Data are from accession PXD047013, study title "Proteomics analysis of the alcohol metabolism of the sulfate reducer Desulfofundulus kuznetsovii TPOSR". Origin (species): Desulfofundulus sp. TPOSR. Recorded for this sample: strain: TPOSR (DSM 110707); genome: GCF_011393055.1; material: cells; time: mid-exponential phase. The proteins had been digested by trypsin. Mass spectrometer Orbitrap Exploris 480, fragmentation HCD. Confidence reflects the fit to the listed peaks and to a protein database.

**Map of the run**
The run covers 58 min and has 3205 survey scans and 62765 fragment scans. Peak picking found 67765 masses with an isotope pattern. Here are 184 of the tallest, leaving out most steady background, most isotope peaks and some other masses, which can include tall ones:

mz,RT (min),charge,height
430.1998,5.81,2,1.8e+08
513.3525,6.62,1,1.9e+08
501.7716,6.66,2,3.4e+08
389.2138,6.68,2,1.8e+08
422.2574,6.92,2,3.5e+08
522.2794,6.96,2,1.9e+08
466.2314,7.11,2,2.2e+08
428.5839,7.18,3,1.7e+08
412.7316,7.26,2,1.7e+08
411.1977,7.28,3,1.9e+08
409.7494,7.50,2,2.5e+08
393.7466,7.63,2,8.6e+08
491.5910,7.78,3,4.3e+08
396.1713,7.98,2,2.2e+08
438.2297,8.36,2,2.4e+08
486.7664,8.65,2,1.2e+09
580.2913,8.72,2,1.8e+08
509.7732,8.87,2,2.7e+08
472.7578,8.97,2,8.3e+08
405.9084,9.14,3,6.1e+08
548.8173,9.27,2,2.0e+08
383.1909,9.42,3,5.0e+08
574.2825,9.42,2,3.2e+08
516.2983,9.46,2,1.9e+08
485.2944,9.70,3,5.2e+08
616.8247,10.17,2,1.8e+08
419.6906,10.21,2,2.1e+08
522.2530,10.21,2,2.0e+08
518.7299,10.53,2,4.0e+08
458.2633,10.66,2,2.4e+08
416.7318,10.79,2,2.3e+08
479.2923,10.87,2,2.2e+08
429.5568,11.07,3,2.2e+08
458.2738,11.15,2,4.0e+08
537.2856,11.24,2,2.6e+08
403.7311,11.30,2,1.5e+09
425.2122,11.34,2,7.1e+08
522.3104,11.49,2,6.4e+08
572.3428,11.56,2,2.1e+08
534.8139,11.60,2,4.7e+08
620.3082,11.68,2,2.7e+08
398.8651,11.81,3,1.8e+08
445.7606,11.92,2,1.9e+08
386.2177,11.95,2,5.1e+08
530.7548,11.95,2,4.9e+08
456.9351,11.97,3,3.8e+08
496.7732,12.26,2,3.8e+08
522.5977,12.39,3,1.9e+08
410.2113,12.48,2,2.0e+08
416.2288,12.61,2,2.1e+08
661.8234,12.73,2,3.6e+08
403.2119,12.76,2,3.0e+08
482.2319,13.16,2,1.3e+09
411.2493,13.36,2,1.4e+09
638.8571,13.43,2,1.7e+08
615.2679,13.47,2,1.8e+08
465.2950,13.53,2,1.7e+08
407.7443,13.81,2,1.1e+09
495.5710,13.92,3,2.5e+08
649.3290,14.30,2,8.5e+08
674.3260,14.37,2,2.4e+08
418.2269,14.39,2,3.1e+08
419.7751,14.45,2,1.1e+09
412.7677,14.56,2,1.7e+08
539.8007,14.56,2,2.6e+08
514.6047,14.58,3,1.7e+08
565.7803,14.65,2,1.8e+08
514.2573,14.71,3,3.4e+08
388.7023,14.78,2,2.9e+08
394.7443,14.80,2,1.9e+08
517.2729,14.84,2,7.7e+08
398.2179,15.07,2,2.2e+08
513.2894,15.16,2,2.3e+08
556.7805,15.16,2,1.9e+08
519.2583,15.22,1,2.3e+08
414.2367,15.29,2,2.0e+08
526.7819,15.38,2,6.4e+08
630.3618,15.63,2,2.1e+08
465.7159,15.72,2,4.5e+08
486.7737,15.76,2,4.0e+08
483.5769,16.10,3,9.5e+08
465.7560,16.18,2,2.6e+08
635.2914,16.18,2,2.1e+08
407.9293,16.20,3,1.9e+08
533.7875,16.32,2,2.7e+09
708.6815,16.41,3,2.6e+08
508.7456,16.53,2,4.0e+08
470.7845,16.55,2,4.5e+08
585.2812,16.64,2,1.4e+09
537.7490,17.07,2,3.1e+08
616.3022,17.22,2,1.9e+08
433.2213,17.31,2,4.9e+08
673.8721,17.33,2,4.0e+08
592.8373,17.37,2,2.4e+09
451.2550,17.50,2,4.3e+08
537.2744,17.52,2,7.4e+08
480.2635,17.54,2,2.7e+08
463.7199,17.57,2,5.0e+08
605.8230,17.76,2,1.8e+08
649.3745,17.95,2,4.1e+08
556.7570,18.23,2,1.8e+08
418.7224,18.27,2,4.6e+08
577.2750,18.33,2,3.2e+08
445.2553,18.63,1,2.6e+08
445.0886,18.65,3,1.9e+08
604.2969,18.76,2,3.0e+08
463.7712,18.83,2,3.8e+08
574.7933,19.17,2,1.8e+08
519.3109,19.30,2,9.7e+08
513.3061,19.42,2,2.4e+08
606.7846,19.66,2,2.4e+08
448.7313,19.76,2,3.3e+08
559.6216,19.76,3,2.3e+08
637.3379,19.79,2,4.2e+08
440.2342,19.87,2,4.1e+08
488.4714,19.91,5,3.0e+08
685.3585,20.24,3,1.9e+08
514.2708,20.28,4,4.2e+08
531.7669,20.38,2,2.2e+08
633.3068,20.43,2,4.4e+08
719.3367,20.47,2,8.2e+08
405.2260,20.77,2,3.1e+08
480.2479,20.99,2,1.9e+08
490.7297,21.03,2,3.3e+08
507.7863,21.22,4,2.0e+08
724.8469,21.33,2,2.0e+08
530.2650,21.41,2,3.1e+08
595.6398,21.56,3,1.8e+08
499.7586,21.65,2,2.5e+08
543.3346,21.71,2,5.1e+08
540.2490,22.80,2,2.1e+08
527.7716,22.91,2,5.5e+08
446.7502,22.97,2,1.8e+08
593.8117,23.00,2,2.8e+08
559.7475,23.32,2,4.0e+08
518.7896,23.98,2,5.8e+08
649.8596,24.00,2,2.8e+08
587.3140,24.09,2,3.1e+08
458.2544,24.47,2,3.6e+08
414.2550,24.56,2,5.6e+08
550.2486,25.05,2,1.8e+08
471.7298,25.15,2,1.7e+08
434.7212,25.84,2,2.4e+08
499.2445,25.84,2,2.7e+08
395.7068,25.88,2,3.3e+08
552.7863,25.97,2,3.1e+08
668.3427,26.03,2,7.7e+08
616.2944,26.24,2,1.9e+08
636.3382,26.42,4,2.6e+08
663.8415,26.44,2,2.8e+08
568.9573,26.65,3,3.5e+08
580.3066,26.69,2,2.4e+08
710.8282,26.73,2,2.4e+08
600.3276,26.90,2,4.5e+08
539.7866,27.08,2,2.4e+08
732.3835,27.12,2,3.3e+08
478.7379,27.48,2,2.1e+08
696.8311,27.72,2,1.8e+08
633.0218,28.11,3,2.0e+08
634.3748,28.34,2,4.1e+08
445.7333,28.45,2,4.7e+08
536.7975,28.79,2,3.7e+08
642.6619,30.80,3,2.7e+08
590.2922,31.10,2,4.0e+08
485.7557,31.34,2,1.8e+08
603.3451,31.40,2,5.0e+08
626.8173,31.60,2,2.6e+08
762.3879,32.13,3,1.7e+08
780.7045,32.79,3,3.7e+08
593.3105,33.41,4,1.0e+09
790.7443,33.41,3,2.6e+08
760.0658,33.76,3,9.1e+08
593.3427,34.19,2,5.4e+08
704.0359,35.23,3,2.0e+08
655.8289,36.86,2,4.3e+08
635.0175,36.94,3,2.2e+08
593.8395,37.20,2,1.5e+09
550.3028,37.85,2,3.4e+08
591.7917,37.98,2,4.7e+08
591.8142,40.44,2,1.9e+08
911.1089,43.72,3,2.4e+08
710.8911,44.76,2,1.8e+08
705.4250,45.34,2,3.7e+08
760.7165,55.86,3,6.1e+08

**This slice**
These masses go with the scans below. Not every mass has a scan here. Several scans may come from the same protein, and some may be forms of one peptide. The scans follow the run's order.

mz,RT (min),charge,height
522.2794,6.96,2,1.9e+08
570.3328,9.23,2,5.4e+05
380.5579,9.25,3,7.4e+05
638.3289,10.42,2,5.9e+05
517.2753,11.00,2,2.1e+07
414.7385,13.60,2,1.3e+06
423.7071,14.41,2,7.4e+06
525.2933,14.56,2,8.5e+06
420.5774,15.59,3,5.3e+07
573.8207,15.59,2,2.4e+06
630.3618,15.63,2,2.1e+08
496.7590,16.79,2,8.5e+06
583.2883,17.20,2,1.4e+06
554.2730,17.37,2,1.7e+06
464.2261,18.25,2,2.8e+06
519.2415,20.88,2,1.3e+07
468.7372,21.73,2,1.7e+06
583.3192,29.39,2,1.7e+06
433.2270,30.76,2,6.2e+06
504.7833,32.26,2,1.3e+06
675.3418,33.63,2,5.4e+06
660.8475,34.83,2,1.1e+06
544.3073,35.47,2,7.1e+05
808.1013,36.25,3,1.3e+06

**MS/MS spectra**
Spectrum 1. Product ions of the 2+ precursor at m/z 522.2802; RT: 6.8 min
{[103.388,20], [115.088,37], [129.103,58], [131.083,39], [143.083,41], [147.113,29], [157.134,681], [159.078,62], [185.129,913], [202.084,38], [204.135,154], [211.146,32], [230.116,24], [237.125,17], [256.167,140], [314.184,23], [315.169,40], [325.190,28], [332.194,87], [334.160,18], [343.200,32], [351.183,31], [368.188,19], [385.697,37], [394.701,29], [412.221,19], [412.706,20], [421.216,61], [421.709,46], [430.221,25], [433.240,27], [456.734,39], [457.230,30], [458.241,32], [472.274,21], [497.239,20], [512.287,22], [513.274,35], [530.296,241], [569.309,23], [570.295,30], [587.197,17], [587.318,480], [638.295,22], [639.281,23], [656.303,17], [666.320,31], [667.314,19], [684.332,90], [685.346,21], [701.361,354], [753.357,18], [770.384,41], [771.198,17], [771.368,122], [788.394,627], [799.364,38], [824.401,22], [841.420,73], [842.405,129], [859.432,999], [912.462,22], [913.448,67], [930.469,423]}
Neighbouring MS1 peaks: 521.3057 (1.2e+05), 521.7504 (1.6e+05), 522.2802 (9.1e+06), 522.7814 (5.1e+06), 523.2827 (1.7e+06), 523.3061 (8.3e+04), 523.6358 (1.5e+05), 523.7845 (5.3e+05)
Sequence: LAASNGPTQGK [99%]
Explained peaks: 115.088 internal AA-CO, 129.103 y1-H2O, 131.083 internal AS-CO, 143.083 internal AA, 147.113 y1, 157.134 a2, 159.078 internal AS, 185.129 b2, 202.084 internal SN, 204.135 y2, 230.116 internal TQ, 256.167 b3, 314.184 y3-H2O, 315.169 y3-NH3, 325.190 b4-H2O, 332.194 y3, 343.200 b4, 351.183 y7(2+), 385.697 y8-H2O(2+), 394.701 y8(2+), 421.216 y9-H2O(2+), 421.709 y9-NH3(2+), 430.221 y9(2+), 433.240 y4, 456.734 y10-H2O(2+), 457.230 y10-NH3(2+), 497.239 b6-NH3, 512.287 y5-H2O, 513.274 precursor-H2O(2+), 530.296 y5, 569.309 y6-H2O, 570.295 y6-NH3, 587.318 y6, 684.332 y7-NH3, 701.361 y7, 770.384 y8-H2O, 771.368 y8-NH3, 788.394 y8, 841.420 y9-H2O, 842.405 y9-NH3, 859.432 y9, 912.462 y10-H2O, 913.448 y10-NH3, 930.469 y10

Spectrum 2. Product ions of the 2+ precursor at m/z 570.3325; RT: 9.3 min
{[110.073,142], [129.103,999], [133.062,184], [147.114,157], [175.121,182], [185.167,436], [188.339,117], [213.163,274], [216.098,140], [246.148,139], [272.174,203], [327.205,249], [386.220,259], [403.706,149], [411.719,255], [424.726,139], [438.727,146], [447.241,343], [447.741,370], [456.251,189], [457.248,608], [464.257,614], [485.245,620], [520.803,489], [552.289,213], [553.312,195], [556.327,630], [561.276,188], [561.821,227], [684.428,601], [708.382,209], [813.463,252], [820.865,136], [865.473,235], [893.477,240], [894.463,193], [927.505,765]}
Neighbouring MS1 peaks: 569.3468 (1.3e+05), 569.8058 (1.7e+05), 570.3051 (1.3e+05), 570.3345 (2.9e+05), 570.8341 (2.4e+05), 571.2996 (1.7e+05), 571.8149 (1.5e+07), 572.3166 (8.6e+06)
Sequence: VLNEKVANPR [99%]
Explained peaks: 175.121 y1, 185.167 a2, 213.163 b2, 272.174 y2, 327.205 b3, 386.220 y3, 456.251 b4, 457.248 y4, 464.257 y8(2+), 520.803 y9(2+), 556.327 y5, 561.821 precursor-NH3(2+), 684.428 y6, 813.463 y7, 927.505 y8

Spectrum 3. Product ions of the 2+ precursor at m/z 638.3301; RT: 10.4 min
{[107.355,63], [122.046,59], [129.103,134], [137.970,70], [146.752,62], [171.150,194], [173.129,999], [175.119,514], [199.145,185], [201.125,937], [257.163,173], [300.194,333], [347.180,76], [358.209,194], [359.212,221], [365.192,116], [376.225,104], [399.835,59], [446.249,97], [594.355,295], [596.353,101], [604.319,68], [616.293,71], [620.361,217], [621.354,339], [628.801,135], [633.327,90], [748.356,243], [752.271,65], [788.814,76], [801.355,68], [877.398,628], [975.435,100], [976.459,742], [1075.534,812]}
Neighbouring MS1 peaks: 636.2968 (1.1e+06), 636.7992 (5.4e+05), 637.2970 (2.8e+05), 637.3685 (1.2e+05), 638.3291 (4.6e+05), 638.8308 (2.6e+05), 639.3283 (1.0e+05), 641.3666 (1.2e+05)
Sequence: TVVVEDQETQK [99%]
Explained peaks: 129.103 y1-H2O, 171.150 internal VV-CO, 173.129 a2, 199.145 internal VV, 201.125 b2, 257.163 y2-H2O, 300.194 b3, 358.209 y3-H2O, 376.225 y3, 616.293 y5-NH3, 633.327 y5, 748.356 y6, 877.398 y7, 976.459 y8, 1075.534 y9

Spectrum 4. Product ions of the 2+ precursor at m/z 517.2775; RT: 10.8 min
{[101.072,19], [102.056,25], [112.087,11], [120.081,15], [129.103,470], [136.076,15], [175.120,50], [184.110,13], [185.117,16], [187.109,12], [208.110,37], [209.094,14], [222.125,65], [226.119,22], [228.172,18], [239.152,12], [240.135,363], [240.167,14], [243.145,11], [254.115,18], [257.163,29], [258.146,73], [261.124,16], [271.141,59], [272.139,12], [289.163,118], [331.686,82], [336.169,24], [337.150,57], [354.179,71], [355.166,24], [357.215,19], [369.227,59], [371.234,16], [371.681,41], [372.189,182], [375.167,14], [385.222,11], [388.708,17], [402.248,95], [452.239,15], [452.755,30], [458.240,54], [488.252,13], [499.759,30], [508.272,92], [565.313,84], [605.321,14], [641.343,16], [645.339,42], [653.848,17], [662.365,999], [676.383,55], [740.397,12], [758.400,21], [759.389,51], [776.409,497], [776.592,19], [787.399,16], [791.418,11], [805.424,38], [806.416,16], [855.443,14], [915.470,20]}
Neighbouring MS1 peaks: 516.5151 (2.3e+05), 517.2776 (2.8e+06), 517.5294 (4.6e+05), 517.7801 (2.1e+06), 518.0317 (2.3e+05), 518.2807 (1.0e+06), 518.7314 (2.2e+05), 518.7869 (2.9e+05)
Sequence: EKNPYLGGR [99%]
Explained peaks: 102.056 a1, 112.087 R-NH3 immonium, 136.076 Y immonium, 175.120 y1, 226.119 b4-H2O(2+), 240.135 b2-H2O, 243.145 internal KN, 258.146 b2, 261.124 internal PY, 272.139 y3-NH3, 289.163 y3, 331.686 y6(2+), 354.179 b3-H2O, 355.166 b3-NH3, 372.189 b3, 375.167 internal NPY, 385.222 y4-NH3, 388.708 y7(2+), 402.248 y4, 452.755 y8(2+), 488.252 internal NPYL, 508.272 precursor-H2O(2+), 565.313 y5, 645.339 y6-NH3, 662.365 y6, 759.389 y7-NH3, 776.409 y7

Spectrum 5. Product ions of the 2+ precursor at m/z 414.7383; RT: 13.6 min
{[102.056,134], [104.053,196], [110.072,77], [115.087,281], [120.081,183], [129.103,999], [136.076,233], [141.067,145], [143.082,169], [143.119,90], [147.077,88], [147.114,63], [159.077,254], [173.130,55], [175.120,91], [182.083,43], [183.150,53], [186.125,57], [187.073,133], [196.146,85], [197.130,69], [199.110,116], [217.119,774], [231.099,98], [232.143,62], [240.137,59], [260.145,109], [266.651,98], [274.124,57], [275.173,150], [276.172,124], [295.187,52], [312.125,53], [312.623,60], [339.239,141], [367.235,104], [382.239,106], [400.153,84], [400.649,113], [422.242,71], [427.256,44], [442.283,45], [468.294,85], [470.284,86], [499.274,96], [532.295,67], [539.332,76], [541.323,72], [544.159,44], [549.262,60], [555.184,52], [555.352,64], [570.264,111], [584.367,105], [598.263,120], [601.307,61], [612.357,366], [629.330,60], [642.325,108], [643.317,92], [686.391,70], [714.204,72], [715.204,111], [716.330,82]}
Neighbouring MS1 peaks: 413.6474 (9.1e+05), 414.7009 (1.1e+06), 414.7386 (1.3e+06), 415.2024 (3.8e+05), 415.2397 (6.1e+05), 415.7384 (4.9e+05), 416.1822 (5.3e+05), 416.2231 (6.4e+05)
Sequence: AAMKPIPT [98%]
Explained peaks: 102.056 y1-H2O, 104.053 M immonium, 115.087 a2, 143.082 b2, 199.110 y2-H2O, 217.119 y2, 274.124 b3, 339.239 internal KPI, 427.256 y4, 470.284 internal MKPI, 499.274 b5, 555.352 y5, 612.357 b6, 686.391 y6

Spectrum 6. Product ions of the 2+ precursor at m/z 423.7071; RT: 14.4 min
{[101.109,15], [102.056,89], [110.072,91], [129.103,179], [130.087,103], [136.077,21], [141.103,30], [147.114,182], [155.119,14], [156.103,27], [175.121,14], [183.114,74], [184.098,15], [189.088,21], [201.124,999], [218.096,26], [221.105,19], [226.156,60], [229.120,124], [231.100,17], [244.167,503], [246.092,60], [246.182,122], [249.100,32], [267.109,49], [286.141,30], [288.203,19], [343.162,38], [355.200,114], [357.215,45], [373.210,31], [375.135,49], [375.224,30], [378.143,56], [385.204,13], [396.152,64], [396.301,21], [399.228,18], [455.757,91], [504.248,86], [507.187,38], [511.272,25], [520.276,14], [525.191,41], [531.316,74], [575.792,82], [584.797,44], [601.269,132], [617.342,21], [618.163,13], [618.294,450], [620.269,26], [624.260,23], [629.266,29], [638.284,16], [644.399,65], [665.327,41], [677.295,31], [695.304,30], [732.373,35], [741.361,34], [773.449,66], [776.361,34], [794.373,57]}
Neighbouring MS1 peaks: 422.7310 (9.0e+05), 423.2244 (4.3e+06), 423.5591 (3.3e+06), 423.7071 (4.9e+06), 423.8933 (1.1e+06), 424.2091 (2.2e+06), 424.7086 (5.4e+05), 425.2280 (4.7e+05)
Sequence: DLNMEPK [99%]
Explained peaks: 101.109 K immonium, 102.056 E immonium, 129.103 y1-H2O, 130.087 y1-NH3, 147.114 y1, 201.124 a2, 218.096 internal NM-CO, 226.156 y2-H2O, 229.120 b2, 244.167 y2, 246.092 internal NM, 343.162 b3, 355.200 y3-H2O, 373.210 y3, 375.135 internal NME, 504.248 y4, 601.269 y5-NH3, 618.294 y5

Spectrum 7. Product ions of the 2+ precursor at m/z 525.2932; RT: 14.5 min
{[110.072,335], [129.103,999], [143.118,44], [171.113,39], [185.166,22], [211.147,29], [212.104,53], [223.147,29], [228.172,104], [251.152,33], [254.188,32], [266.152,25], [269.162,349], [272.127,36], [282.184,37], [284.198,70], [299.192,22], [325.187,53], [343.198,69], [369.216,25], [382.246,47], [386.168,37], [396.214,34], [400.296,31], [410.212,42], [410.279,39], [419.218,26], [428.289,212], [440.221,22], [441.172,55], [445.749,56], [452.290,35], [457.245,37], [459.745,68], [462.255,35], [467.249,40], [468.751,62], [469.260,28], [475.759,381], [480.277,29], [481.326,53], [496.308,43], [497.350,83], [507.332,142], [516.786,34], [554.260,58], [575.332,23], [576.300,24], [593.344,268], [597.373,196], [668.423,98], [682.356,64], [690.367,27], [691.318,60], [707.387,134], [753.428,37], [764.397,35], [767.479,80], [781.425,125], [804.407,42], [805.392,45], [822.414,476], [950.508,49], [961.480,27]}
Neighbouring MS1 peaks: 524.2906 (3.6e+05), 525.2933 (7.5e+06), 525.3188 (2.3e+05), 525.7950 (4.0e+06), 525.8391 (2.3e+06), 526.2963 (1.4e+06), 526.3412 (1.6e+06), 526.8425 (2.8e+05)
Sequence: VKDNPNIHL [99%]
Explained peaks: 110.072 H immonium, 211.147 b2-NH3, 212.104 internal NP, 228.172 b2, 251.152 y2-H2O, 269.162 y2, 325.187 b3-H2O, 343.198 b3, 382.246 y3, 441.172 internal DNPN, 457.245 b4, 459.745 b8(2+), 467.249 y8-NH3(2+), 475.759 y8(2+), 593.344 y5, 690.367 y6-NH3, 707.387 y6, 753.428 a7, 764.397 b7-NH3, 781.425 b7, 804.407 y7-H2O, 805.392 y7-NH3, 822.414 y7, 950.508 y8

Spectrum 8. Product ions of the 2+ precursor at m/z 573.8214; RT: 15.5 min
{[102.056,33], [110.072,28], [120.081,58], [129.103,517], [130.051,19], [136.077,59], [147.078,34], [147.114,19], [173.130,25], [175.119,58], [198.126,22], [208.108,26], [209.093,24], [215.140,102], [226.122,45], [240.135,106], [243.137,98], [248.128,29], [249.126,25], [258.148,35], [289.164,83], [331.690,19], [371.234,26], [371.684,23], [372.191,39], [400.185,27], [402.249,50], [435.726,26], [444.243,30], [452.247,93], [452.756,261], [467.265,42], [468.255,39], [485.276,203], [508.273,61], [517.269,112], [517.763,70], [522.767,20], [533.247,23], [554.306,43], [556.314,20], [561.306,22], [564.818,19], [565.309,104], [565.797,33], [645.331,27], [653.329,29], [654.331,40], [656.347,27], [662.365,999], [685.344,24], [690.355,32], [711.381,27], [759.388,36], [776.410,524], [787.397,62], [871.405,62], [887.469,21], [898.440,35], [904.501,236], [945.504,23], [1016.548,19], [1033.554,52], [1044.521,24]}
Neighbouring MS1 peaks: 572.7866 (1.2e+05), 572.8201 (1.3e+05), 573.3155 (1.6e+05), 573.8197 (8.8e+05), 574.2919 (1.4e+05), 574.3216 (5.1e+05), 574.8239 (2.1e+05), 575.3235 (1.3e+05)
Compared with scan 4, the neutral mass is about 113.09 Da heavier. Shared peaks include that scan's y1, y3, y4, y5, y6, y6(2+), y7 and y8(2+). Shifted by that mass: scan 4's b2 to 371.234 (b3 here), b3 to 485.276 (b4 here).
Sequence: IEKNPYLGGR [99%]
Explained peaks: 102.056 E immonium, 136.077 Y immonium, 175.119 y1, 215.140 a2, 240.135 internal EK-H2O, 243.137 b2, 258.148 internal EK, 289.164 y3, 331.690 y6(2+), 371.234 b3, 372.191 internal EKN, 402.249 y4, 444.243 y8-NH3(2+), 452.756 y8(2+), 467.265 b4-H2O, 468.255 b4-NH3, 485.276 b4, 508.273 y9-H2O(2+), 517.269 y9(2+), 564.818 precursor-H2O(2+), 565.309 y5, 645.331 y6-NH3, 662.365 y6, 759.388 y7-NH3, 776.410 y7, 887.469 y8-NH3, 904.501 y8, 1033.554 y9

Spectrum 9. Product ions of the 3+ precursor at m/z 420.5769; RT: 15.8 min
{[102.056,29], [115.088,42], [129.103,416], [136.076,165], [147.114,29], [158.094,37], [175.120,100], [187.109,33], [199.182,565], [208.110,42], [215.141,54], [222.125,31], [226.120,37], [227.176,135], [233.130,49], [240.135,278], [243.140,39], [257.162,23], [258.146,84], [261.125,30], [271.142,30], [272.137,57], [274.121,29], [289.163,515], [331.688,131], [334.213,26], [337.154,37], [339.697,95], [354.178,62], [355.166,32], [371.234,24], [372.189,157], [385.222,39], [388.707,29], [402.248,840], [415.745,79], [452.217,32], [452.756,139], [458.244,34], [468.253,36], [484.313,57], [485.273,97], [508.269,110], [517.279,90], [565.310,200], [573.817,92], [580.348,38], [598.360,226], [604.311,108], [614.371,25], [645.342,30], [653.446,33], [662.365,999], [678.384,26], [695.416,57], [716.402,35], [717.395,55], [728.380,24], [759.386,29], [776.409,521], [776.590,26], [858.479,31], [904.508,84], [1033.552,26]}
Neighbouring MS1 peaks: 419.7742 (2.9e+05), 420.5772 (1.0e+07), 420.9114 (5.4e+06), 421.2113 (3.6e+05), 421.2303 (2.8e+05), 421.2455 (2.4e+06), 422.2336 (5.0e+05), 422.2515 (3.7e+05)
Relative to scan 8, this peptide measures about 113.08 Da heavier. The two peak together, so the shorter may have broken off the longer in the ion source. The peaks in common include scan 8's y5, y6, y6(2+), y7, y8, y8(2+), y9 and y9(2+). Shifted by that mass: scan 8's b3 to 484.313 (b4 here), b4 to 598.360 (b5 here).
Sequence: IIEKNPYLGGR [99%]
Explained peaks: 102.056 E immonium, 136.076 Y immonium, 158.094 y1-NH3, 175.120 y1, 199.182 a2, 227.176 b2, 233.130 internal PY-CO, 240.135 internal EK-H2O, 258.146 internal EK, 261.125 internal PY, 272.137 y3-NH3, 289.163 y3, 331.688 y6(2+), 339.697 b6-NH3(2+), 354.178 internal EKN-H2O, 372.189 internal EKN, 385.222 y4-NH3, 388.707 y7(2+), 402.248 y4, 452.756 y8(2+), 484.313 b4, 485.273 internal IEKN, 508.269 y9-H2O(2+), 517.279 y9(2+), 565.310 y5, 573.817 y10(2+), 580.348 b5-H2O, 598.360 b5, 645.342 y6-NH3, 662.365 y6, 678.384 b6-NH3, 695.416 b6, 759.386 y7-NH3, 776.409 y7, 858.479 b7, 904.508 y8, 1033.552 y9

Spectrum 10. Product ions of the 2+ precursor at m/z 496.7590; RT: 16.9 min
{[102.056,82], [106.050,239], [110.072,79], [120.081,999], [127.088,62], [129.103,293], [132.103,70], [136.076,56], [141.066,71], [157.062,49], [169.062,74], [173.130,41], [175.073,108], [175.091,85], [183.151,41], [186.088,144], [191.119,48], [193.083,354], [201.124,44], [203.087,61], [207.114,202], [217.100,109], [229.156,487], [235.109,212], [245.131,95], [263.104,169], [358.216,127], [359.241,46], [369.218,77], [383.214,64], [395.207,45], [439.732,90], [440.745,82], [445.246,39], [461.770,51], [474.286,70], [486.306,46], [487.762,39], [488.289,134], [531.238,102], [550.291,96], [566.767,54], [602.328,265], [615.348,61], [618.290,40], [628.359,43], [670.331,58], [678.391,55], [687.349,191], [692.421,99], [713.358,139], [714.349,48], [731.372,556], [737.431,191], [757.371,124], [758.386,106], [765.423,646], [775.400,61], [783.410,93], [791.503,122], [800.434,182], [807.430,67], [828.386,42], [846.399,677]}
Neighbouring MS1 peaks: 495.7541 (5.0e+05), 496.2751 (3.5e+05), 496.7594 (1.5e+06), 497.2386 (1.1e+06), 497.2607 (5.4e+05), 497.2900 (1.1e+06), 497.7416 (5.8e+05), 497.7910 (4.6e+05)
Sequence: ANEKPFLSS [99%]
Explained peaks: 102.056 E immonium, 106.050 y1, 120.081 F immonium, 169.062 b2-NH3, 175.073 y2-H2O, 186.088 b2, 193.083 y2, 358.216 internal PFL, 445.246 internal PFLS, 550.291 y5, 678.391 y6, 687.349 b6, 783.410 b7-NH3, 800.434 b7, 807.430 y7

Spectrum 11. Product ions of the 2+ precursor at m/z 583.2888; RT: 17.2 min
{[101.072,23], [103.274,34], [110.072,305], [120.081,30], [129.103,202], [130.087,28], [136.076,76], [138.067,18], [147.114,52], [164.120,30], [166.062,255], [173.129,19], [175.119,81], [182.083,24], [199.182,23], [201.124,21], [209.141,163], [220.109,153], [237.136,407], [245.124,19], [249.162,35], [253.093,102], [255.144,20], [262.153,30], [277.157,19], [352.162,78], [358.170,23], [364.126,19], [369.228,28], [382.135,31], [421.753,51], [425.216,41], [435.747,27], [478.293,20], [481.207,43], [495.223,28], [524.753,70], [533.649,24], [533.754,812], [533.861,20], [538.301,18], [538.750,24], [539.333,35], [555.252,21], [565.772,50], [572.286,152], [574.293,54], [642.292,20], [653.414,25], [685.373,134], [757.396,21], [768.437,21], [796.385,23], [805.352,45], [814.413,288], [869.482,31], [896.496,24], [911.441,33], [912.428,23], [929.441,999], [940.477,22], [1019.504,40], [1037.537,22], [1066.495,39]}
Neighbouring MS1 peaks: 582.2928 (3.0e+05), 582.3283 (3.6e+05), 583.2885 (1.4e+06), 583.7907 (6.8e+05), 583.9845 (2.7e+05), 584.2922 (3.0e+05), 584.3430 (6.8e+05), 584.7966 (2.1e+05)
Sequence: VHDEIFYSR [99%]
Explained peaks: 110.072 H immonium, 120.081 F immonium, 136.076 Y immonium, 175.119 y1, 209.141 a2, 237.136 b2, 245.124 y2-NH3, 253.093 internal HD, 262.153 y2, 352.162 b3, 364.126 internal HDE-H2O, 382.135 internal HDE, 425.216 y3, 481.207 b4, 495.223 internal HDEI, 524.753 y8-H2O(2+), 533.754 y8(2+), 572.286 y4, 685.373 y5, 814.413 y6, 929.441 y7, 1066.495 y8

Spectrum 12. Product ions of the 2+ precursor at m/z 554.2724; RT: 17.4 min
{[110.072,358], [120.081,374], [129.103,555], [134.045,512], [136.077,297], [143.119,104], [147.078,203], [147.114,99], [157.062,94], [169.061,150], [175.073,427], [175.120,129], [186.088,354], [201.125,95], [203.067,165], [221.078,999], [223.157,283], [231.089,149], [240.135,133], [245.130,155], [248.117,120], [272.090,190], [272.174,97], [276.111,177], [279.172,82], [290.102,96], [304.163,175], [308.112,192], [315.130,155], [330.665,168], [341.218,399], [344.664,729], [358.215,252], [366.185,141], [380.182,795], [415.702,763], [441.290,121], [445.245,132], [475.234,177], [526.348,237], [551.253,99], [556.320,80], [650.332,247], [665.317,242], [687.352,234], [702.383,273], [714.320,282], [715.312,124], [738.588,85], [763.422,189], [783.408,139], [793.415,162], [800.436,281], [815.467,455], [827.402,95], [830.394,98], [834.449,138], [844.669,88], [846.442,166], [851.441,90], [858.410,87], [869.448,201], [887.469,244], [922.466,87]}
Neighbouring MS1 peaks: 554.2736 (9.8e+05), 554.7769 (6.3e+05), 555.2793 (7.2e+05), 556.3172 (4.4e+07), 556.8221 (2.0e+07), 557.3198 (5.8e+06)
Against scan 10, this peptide measures about 115.03 Da heavier. Recurring here: scan 10's b2, b6 and b7. Shifted by that mass: scan 10's y1 to 221.078 (y2 here), y2 to 308.112 (y3 here), y5 to 665.317 (y6 here), y6 to 793.415 (y7 here), y7 to 922.466 (y8 here).
Sequence: ANEKPFLSSD [99%]
Explained peaks: 120.081 F immonium, 134.045 y1, 169.061 b2-NH3, 186.088 b2, 203.067 y2-H2O, 221.078 y2, 290.102 y3-H2O, 308.112 y3, 315.130 b3, 358.215 internal PFL, 445.245 internal PFLS, 665.317 y6, 687.352 b6, 783.408 b7-NH3, 793.415 y7, 800.436 b7, 869.448 b8-H2O, 887.469 b8, 922.466 y8

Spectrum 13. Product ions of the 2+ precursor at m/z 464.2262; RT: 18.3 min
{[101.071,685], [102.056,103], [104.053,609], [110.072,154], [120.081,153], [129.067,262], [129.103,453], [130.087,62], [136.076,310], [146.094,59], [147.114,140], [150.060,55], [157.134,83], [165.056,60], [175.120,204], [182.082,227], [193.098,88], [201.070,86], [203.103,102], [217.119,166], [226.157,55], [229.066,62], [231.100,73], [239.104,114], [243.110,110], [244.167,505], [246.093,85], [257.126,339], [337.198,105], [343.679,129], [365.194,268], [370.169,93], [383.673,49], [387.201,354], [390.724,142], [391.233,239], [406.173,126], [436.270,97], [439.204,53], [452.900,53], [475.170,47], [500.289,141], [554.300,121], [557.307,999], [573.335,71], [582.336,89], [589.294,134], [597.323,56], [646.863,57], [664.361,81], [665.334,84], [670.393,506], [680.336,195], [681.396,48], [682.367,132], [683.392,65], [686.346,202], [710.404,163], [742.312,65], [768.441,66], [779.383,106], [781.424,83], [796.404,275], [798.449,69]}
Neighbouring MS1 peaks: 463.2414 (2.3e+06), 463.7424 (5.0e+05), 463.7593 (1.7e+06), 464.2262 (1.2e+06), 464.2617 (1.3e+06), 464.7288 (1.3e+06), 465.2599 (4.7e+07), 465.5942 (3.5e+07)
Sequence: MNQYFPK [99%]
Explained peaks: 101.071 Q immonium, 104.053 M immonium, 120.081 F immonium, 129.103 y1-H2O, 130.087 y1-NH3, 136.076 Y immonium, 147.114 y1, 226.157 y2-H2O, 229.066 b2-NH3, 244.167 y2, 246.093 b2, 391.233 y3, 406.173 internal NQY, 439.204 internal QYF, 554.300 y4, 665.334 y5-NH3, 682.367 y5, 779.383 y6-NH3, 796.404 y6

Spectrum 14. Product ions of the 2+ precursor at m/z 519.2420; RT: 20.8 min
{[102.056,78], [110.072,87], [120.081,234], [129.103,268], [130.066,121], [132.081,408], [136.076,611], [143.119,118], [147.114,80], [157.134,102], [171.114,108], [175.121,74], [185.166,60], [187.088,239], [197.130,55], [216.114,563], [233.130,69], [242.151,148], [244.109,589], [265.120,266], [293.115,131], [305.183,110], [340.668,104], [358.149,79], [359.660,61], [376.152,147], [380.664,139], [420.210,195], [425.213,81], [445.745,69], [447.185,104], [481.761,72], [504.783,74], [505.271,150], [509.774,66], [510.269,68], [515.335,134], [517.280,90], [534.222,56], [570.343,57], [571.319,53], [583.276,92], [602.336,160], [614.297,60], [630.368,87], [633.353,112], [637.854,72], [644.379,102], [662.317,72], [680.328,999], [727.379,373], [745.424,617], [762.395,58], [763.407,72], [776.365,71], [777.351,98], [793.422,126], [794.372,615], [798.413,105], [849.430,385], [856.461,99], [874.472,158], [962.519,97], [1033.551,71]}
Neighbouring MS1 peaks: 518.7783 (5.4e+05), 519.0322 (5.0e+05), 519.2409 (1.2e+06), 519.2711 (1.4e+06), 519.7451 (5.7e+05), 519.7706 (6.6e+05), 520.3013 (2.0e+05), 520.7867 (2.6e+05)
Sequence: GWNPYDASK [99%]
Explained peaks: 129.103 y1-H2O, 136.076 Y immonium, 147.114 y1, 216.114 a2, 244.109 b2, 305.183 y3, 340.668 y6(2+), 358.149 b3, 376.152 internal PYD, 420.210 y4, 534.222 internal PYDAS, 583.276 y5, 662.317 y6-H2O, 680.328 y6, 776.365 y7-H2O, 777.351 y7-NH3, 794.372 y7

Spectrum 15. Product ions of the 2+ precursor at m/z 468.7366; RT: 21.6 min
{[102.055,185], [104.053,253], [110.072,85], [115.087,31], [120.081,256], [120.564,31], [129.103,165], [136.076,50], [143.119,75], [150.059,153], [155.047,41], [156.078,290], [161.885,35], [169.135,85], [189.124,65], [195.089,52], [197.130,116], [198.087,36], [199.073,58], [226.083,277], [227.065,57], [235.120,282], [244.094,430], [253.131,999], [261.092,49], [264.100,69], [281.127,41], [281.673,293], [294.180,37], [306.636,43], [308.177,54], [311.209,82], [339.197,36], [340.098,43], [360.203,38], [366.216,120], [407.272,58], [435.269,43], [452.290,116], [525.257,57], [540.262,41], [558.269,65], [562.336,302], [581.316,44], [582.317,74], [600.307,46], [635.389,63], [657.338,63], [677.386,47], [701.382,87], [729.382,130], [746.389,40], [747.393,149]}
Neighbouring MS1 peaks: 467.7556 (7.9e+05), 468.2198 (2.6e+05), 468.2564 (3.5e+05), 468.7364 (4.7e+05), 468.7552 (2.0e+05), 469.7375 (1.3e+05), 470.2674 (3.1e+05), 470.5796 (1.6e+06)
Sequence: ENMPVIPH [98%]
Explained peaks: 102.055 a1, 104.053 M immonium, 110.072 H immonium, 156.078 y1, 169.135 internal PV-CO, 197.130 internal PV, 226.083 b2-H2O, 227.065 b2-NH3, 235.120 y2-H2O, 244.094 b2, 253.131 y2, 281.673 y5(2+), 366.216 y3, 562.336 y5

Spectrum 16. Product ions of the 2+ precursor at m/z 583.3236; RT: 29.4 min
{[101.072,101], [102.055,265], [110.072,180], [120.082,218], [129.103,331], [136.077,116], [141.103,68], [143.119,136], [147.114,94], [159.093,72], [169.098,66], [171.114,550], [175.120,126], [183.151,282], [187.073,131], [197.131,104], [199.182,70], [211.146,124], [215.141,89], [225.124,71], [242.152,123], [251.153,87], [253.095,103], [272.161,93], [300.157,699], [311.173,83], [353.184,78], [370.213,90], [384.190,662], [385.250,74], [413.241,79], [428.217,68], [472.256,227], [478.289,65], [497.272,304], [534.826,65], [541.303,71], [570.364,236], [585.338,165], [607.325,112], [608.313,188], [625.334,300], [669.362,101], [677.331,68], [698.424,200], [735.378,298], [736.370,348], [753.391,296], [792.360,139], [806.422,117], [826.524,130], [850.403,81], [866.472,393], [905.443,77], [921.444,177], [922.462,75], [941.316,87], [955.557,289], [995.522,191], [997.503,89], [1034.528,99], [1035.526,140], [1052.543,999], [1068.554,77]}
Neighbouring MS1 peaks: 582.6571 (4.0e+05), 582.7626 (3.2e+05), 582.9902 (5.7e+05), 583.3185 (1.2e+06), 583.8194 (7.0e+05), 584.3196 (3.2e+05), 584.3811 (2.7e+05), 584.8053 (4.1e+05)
Sequence: IGELQQLHDL [90%]
Explained peaks: 101.072 Q immonium, 102.055 E immonium, 110.072 H immonium, 143.119 a2, 171.114 b2, 187.073 internal GE, 242.152 internal LQ, 251.153 internal LH, 253.095 internal HD, 272.161 a3, 300.157 b3, 370.213 internal LQQ, 384.190 y3, 413.241 b4, 428.217 internal GELQ, 497.272 y4, 541.303 b5, 607.325 y5-H2O, 608.313 y5-NH3, 625.334 y5, 669.362 b6, 735.378 y6-H2O, 736.370 y6-NH3, 753.391 y6, 866.472 y7, 995.522 y8, 1034.528 b9, 1035.526 y9-NH3, 1052.543 y9

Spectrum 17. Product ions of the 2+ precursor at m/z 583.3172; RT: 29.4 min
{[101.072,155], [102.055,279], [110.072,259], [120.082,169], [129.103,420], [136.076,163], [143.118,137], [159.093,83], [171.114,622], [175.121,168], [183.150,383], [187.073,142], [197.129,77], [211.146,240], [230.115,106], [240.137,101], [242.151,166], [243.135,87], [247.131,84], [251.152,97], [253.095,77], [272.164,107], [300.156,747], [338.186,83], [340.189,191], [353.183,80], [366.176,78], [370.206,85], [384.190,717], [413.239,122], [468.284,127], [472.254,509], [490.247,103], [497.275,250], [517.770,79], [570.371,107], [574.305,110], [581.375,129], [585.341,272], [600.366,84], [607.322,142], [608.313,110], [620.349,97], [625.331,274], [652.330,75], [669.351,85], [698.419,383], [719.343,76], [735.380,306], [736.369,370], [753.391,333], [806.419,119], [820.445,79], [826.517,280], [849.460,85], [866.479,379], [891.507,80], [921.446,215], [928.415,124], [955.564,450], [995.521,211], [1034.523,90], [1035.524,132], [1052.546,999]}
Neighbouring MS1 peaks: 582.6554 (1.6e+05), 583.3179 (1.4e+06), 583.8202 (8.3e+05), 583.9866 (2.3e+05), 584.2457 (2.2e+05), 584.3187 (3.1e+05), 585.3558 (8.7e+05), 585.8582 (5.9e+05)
The same precursor as scan 16 and at about the same time. Shared peaks include scan 16's b9, y3, y4, y5, y6, y7, y8 and y9.
Sequence: IGELQQLHDL [99%]
Explained peaks: 101.072 Q immonium, 102.055 E immonium, 110.072 H immonium, 143.118 a2, 171.114 b2, 187.073 internal GE, 242.151 internal LQ, 243.135 internal EL, 247.131 y2, 251.152 internal LH, 253.095 internal HD, 272.164 a3, 300.156 b3, 366.176 y3-H2O, 384.190 y3, 413.239 b4, 497.275 y4, 517.770 b9(2+), 574.305 precursor-H2O(2+), 607.322 y5-H2O, 608.313 y5-NH3, 625.331 y5, 652.330 b6-NH3, 735.380 y6-H2O, 736.369 y6-NH3, 753.391 y6, 849.460 y7-NH3, 866.479 y7, 995.521 y8, 1034.523 b9, 1035.524 y9-NH3, 1052.546 y9

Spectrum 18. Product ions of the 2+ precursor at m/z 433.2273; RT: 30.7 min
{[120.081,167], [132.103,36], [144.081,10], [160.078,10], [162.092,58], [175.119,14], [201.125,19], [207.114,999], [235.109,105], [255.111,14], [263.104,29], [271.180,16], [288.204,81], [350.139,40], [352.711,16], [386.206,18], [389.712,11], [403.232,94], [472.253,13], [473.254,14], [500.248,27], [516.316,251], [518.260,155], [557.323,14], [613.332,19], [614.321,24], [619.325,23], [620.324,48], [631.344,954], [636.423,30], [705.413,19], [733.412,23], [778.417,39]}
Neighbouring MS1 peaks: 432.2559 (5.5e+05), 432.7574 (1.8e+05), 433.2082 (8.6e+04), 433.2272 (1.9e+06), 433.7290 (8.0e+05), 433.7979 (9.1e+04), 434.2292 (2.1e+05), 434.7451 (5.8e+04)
Sequence: SFDVEIR [98%]
Explained peaks: 120.081 F immonium, 175.119 y1, 207.114 a2, 235.109 b2, 263.104 internal FD, 271.180 y2-NH3, 288.204 y2, 350.139 b3, 389.712 y6(2+), 516.316 y4, 613.332 y5-H2O, 614.321 y5-NH3, 631.344 y5, 778.417 y6

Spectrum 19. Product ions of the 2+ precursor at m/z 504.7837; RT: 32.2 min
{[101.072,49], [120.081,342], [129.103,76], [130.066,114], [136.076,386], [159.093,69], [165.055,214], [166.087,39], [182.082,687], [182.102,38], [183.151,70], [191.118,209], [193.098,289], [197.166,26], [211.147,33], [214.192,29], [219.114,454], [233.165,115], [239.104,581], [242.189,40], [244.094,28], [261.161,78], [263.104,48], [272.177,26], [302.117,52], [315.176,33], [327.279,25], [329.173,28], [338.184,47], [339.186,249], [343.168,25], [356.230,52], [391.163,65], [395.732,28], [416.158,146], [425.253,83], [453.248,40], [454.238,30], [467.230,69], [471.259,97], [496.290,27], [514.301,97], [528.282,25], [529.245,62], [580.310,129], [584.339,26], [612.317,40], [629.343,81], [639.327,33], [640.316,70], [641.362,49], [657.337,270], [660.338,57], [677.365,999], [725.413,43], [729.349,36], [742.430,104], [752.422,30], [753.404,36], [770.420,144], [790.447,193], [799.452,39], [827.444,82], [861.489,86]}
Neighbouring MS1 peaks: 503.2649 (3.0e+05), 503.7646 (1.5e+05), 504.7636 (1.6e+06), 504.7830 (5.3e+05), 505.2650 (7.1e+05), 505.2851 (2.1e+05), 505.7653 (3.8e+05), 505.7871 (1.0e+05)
Sequence: FALPIERY [99%]
Explained peaks: 120.081 F immonium, 136.076 Y immonium, 182.082 y1, 183.151 internal LP-CO, 191.118 a2, 211.147 internal LP, 219.114 b2, 338.184 y2, 339.186 y5(2+), 395.732 y6(2+), 467.230 y3, 496.290 internal PIER, 580.310 y4, 660.338 y5-NH3, 677.365 y5, 790.447 y6, 861.489 y7

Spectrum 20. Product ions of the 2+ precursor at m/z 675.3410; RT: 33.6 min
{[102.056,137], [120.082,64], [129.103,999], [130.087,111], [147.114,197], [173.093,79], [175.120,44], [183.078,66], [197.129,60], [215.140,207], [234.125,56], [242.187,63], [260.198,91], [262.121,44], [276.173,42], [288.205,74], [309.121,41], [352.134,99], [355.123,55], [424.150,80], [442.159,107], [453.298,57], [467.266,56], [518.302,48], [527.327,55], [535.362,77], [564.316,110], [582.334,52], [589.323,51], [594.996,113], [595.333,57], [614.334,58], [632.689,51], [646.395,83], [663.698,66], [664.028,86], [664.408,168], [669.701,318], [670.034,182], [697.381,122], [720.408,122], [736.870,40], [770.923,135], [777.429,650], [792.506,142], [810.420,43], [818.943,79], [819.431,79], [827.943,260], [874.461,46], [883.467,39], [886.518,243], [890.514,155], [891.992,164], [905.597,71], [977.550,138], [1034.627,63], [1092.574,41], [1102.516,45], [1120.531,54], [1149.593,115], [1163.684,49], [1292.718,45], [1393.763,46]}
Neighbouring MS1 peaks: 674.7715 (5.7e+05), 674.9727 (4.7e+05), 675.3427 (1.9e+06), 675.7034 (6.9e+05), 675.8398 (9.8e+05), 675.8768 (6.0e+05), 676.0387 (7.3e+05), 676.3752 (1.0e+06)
Sequence: EAGDSLGGVFEIR [99%]
Explained peaks: 102.056 a1, 120.082 F immonium, 173.093 a2, 175.120 y1, 183.078 b2-H2O, 288.205 y2, 355.123 b4-H2O, 442.159 b5-H2O, 564.316 y4, 720.408 y6, 777.429 y7, 890.514 y8, 977.550 y9, 1092.574 y10, 1149.593 y11

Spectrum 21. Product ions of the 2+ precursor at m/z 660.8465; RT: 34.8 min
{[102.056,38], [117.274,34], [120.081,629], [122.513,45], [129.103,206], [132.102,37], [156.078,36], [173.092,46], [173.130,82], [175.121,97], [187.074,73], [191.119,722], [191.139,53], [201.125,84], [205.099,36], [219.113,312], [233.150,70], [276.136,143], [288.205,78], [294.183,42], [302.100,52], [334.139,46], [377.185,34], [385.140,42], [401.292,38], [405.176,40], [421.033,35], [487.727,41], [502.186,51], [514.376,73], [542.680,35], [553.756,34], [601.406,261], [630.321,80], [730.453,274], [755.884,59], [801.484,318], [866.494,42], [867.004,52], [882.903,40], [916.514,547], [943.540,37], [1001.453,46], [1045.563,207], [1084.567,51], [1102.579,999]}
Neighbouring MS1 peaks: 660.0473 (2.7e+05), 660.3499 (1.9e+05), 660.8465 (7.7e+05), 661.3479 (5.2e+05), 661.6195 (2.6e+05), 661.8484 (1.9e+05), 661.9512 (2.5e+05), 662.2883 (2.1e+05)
Sequence: AFGEDAESLLLR [99%]
Explained peaks: 102.056 E immonium, 120.081 F immonium, 173.130 internal SL-CO, 175.121 y1, 187.074 internal GE, 191.119 a2, 201.125 internal SL, 205.099 internal FG, 219.113 b2, 276.136 b3, 288.205 y2, 302.100 internal GED, 377.185 a4, 401.292 y3, 405.176 b4, 502.186 b5-H2O, 514.376 y4, 601.406 y5, 730.453 y6, 801.484 y7, 916.514 y8, 1045.563 y9, 1084.567 y10-H2O, 1102.579 y10

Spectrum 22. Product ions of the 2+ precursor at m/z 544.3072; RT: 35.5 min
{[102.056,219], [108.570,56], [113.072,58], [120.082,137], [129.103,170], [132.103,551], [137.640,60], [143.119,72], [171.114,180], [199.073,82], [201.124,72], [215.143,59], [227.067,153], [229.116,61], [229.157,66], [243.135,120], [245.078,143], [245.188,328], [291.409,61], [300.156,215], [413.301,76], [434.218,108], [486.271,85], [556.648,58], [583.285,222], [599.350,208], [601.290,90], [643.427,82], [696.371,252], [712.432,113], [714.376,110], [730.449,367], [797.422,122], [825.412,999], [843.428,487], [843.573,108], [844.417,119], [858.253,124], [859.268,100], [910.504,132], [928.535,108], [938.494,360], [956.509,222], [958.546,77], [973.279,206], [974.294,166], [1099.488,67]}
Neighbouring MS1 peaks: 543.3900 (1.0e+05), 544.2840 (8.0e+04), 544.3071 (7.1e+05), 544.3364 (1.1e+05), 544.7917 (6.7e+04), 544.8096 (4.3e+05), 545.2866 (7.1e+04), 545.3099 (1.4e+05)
Sequence: EDLSRLELL [99%]
Explained peaks: 102.056 a1, 132.103 y1, 201.124 internal LS, 227.067 b2-H2O, 243.135 internal LE, 245.078 b2, 245.188 y2, 486.271 internal SRLE, 583.285 b5-H2O, 601.290 b5, 696.371 b6-H2O, 712.432 y6-H2O, 714.376 b6, 730.449 y6, 825.412 b7-H2O, 843.428 b7, 938.494 b8-H2O, 956.509 b8, 958.546 y8

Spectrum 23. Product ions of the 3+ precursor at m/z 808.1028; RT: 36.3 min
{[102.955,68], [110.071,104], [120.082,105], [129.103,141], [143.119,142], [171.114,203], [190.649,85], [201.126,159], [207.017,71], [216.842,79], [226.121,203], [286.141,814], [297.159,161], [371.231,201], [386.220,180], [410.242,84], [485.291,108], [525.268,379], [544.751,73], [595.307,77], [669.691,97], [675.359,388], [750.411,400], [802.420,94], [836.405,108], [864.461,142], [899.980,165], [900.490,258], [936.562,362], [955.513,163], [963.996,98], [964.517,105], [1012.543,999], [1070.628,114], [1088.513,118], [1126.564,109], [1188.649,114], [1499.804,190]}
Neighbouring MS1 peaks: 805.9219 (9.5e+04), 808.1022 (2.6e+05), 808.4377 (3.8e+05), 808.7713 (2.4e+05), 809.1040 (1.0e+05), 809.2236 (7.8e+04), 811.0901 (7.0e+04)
Sequence: GLDIPQAIDPVDHDPIQIVPNR [99%]
Explained peaks: 110.071 H immonium, 143.119 a2, 171.114 b2, 226.121 internal PQ, 286.141 b3, 297.159 internal PQA, 386.220 y3, 410.242 internal IPQA, 485.291 y4, 525.268 internal PQAID, 750.411 y13(2+), 802.420 precursor-NH3(3+), 864.461 y15(2+), 899.980 y16(2+), 936.562 y8, 955.513 y17-NH3(2+), 963.996 y17(2+), 1012.543 y18(2+), 1188.649 y10, 1499.804 y13

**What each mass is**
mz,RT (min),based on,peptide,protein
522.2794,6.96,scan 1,LAASNGPTQGK,Quinone-modifying oxidoreductase subunit QmoA (A0A1M6L541)
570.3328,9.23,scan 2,VLNEKVANPR,Uncharacterized protein (A0A1M6J456)
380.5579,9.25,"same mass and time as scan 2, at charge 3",VLNEKVANPR,Uncharacterized protein (A0A1M6J456)
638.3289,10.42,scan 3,TVVVEDQETQK,Quinone-modifying oxidoreductase subunit QmoA (A0A1M6L541)
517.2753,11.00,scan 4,EKNPYLGGR,Quinone-modifying oxidoreductase subunit QmoA (A0A1M6L541)
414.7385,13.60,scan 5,AAMKPIPT,aroC
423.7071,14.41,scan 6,DLNMEPK,Quinone-modifying oxidoreductase subunit QmoA (A0A1M6L541)
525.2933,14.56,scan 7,VKDNPNIHL,Quinone-modifying oxidoreductase subunit QmoA (A0A1M6L541)
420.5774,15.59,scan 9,IIEKNPYLGGR,Quinone-modifying oxidoreductase subunit QmoA (A0A1M6L541)
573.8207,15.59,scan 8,IEKNPYLGGR,Quinone-modifying oxidoreductase subunit QmoA (A0A1M6L541)
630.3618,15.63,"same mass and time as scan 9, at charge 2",IIEKNPYLGGR,Quinone-modifying oxidoreductase subunit QmoA (A0A1M6L541)
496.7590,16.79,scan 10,ANEKPFLSS,Uncharacterized protein (A0A1M6J456)
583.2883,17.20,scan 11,VHDEIFYSR,aroC
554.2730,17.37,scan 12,ANEKPFLSSD,Uncharacterized protein (A0A1M6J456)
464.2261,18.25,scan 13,MNQYFPK,Quinone-modifying oxidoreductase subunit QmoA (A0A1M6L541)
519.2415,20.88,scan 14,GWNPYDASK,Quinone-modifying oxidoreductase subunit QmoA (A0A1M6L541)
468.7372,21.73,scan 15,ENMPVIPH,Methionine synthase II (Cobalamin-independent) (A0A1M6CC59)
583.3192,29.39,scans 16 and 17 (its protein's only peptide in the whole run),IGELQQLHDL,Histidine kinase (A0A1M6AFG9) (rests on one peptide)
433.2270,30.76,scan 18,SFDVEIR,NAD(P)-dependent iron-only hydrogenase diaphorase component flavoprotein (A0A1M6EML6)
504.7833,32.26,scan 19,FALPIERY,"Superfamily II DNA or RNA helicase, SNF2 family (A0A1M6IPZ6)"
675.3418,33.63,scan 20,EAGDSLGGVFEIR,aroC
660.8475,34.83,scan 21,AFGEDAESLLLR,Methionine synthase II (Cobalamin-independent) (A0A1M6CC59)
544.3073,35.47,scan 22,EDLSRLELL,"Superfamily II DNA or RNA helicase, SNF2 family (A0A1M6IPZ6)"
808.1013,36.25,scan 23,GLDIPQAIDPVDHDPIQIVPNR,Sporulation-control protein (A0A1M6ARB1)

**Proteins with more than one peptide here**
- Scans 1, 3, 4, 6, 7, 8, 9, 13 and 14: 9 peptides of Quinone-modifying oxidoreductase subunit QmoA (SAMN02745219_03059, A0A1M6L541, Desulfofundulus thermosubterraneus). These scans cover residues 31-41, 45-51, 168-174, 188-196, 217-227, 301-309 and 327-337 of its 413 residues.
- Scans 2, 10 and 12: 3 peptides of Uncharacterized protein (SAMN02745219_02499, A0A1M6J456, Desulfofundulus thermosubterraneus). These scans cover residues 2-11 and 165-174 of its 256 residues.
- Scans 5, 11 and 20: 3 peptides of Chorismate synthase (aroC, A0A1M6GF16, Desulfofundulus thermosubterraneus). These scans cover residues 268-280, 331-339 and 367-374 of its 449 residues.
- Scans 15 and 21: 2 peptides of Methionine synthase II (Cobalamin-independent) (SAMN02745219_00626, A0A1M6CC59, Desulfofundulus thermosubterraneus). These scans cover residues 29-36 and 288-299 of its 356 residues.
- Scans 19 and 22: 2 peptides of Superfamily II DNA or RNA helicase, SNF2 family (SAMN02745219_02392, A0A1M6IPZ6, Desulfofundulus thermosubterraneus). These scans cover residues 184-192 and 761-768 of its 1049 residues.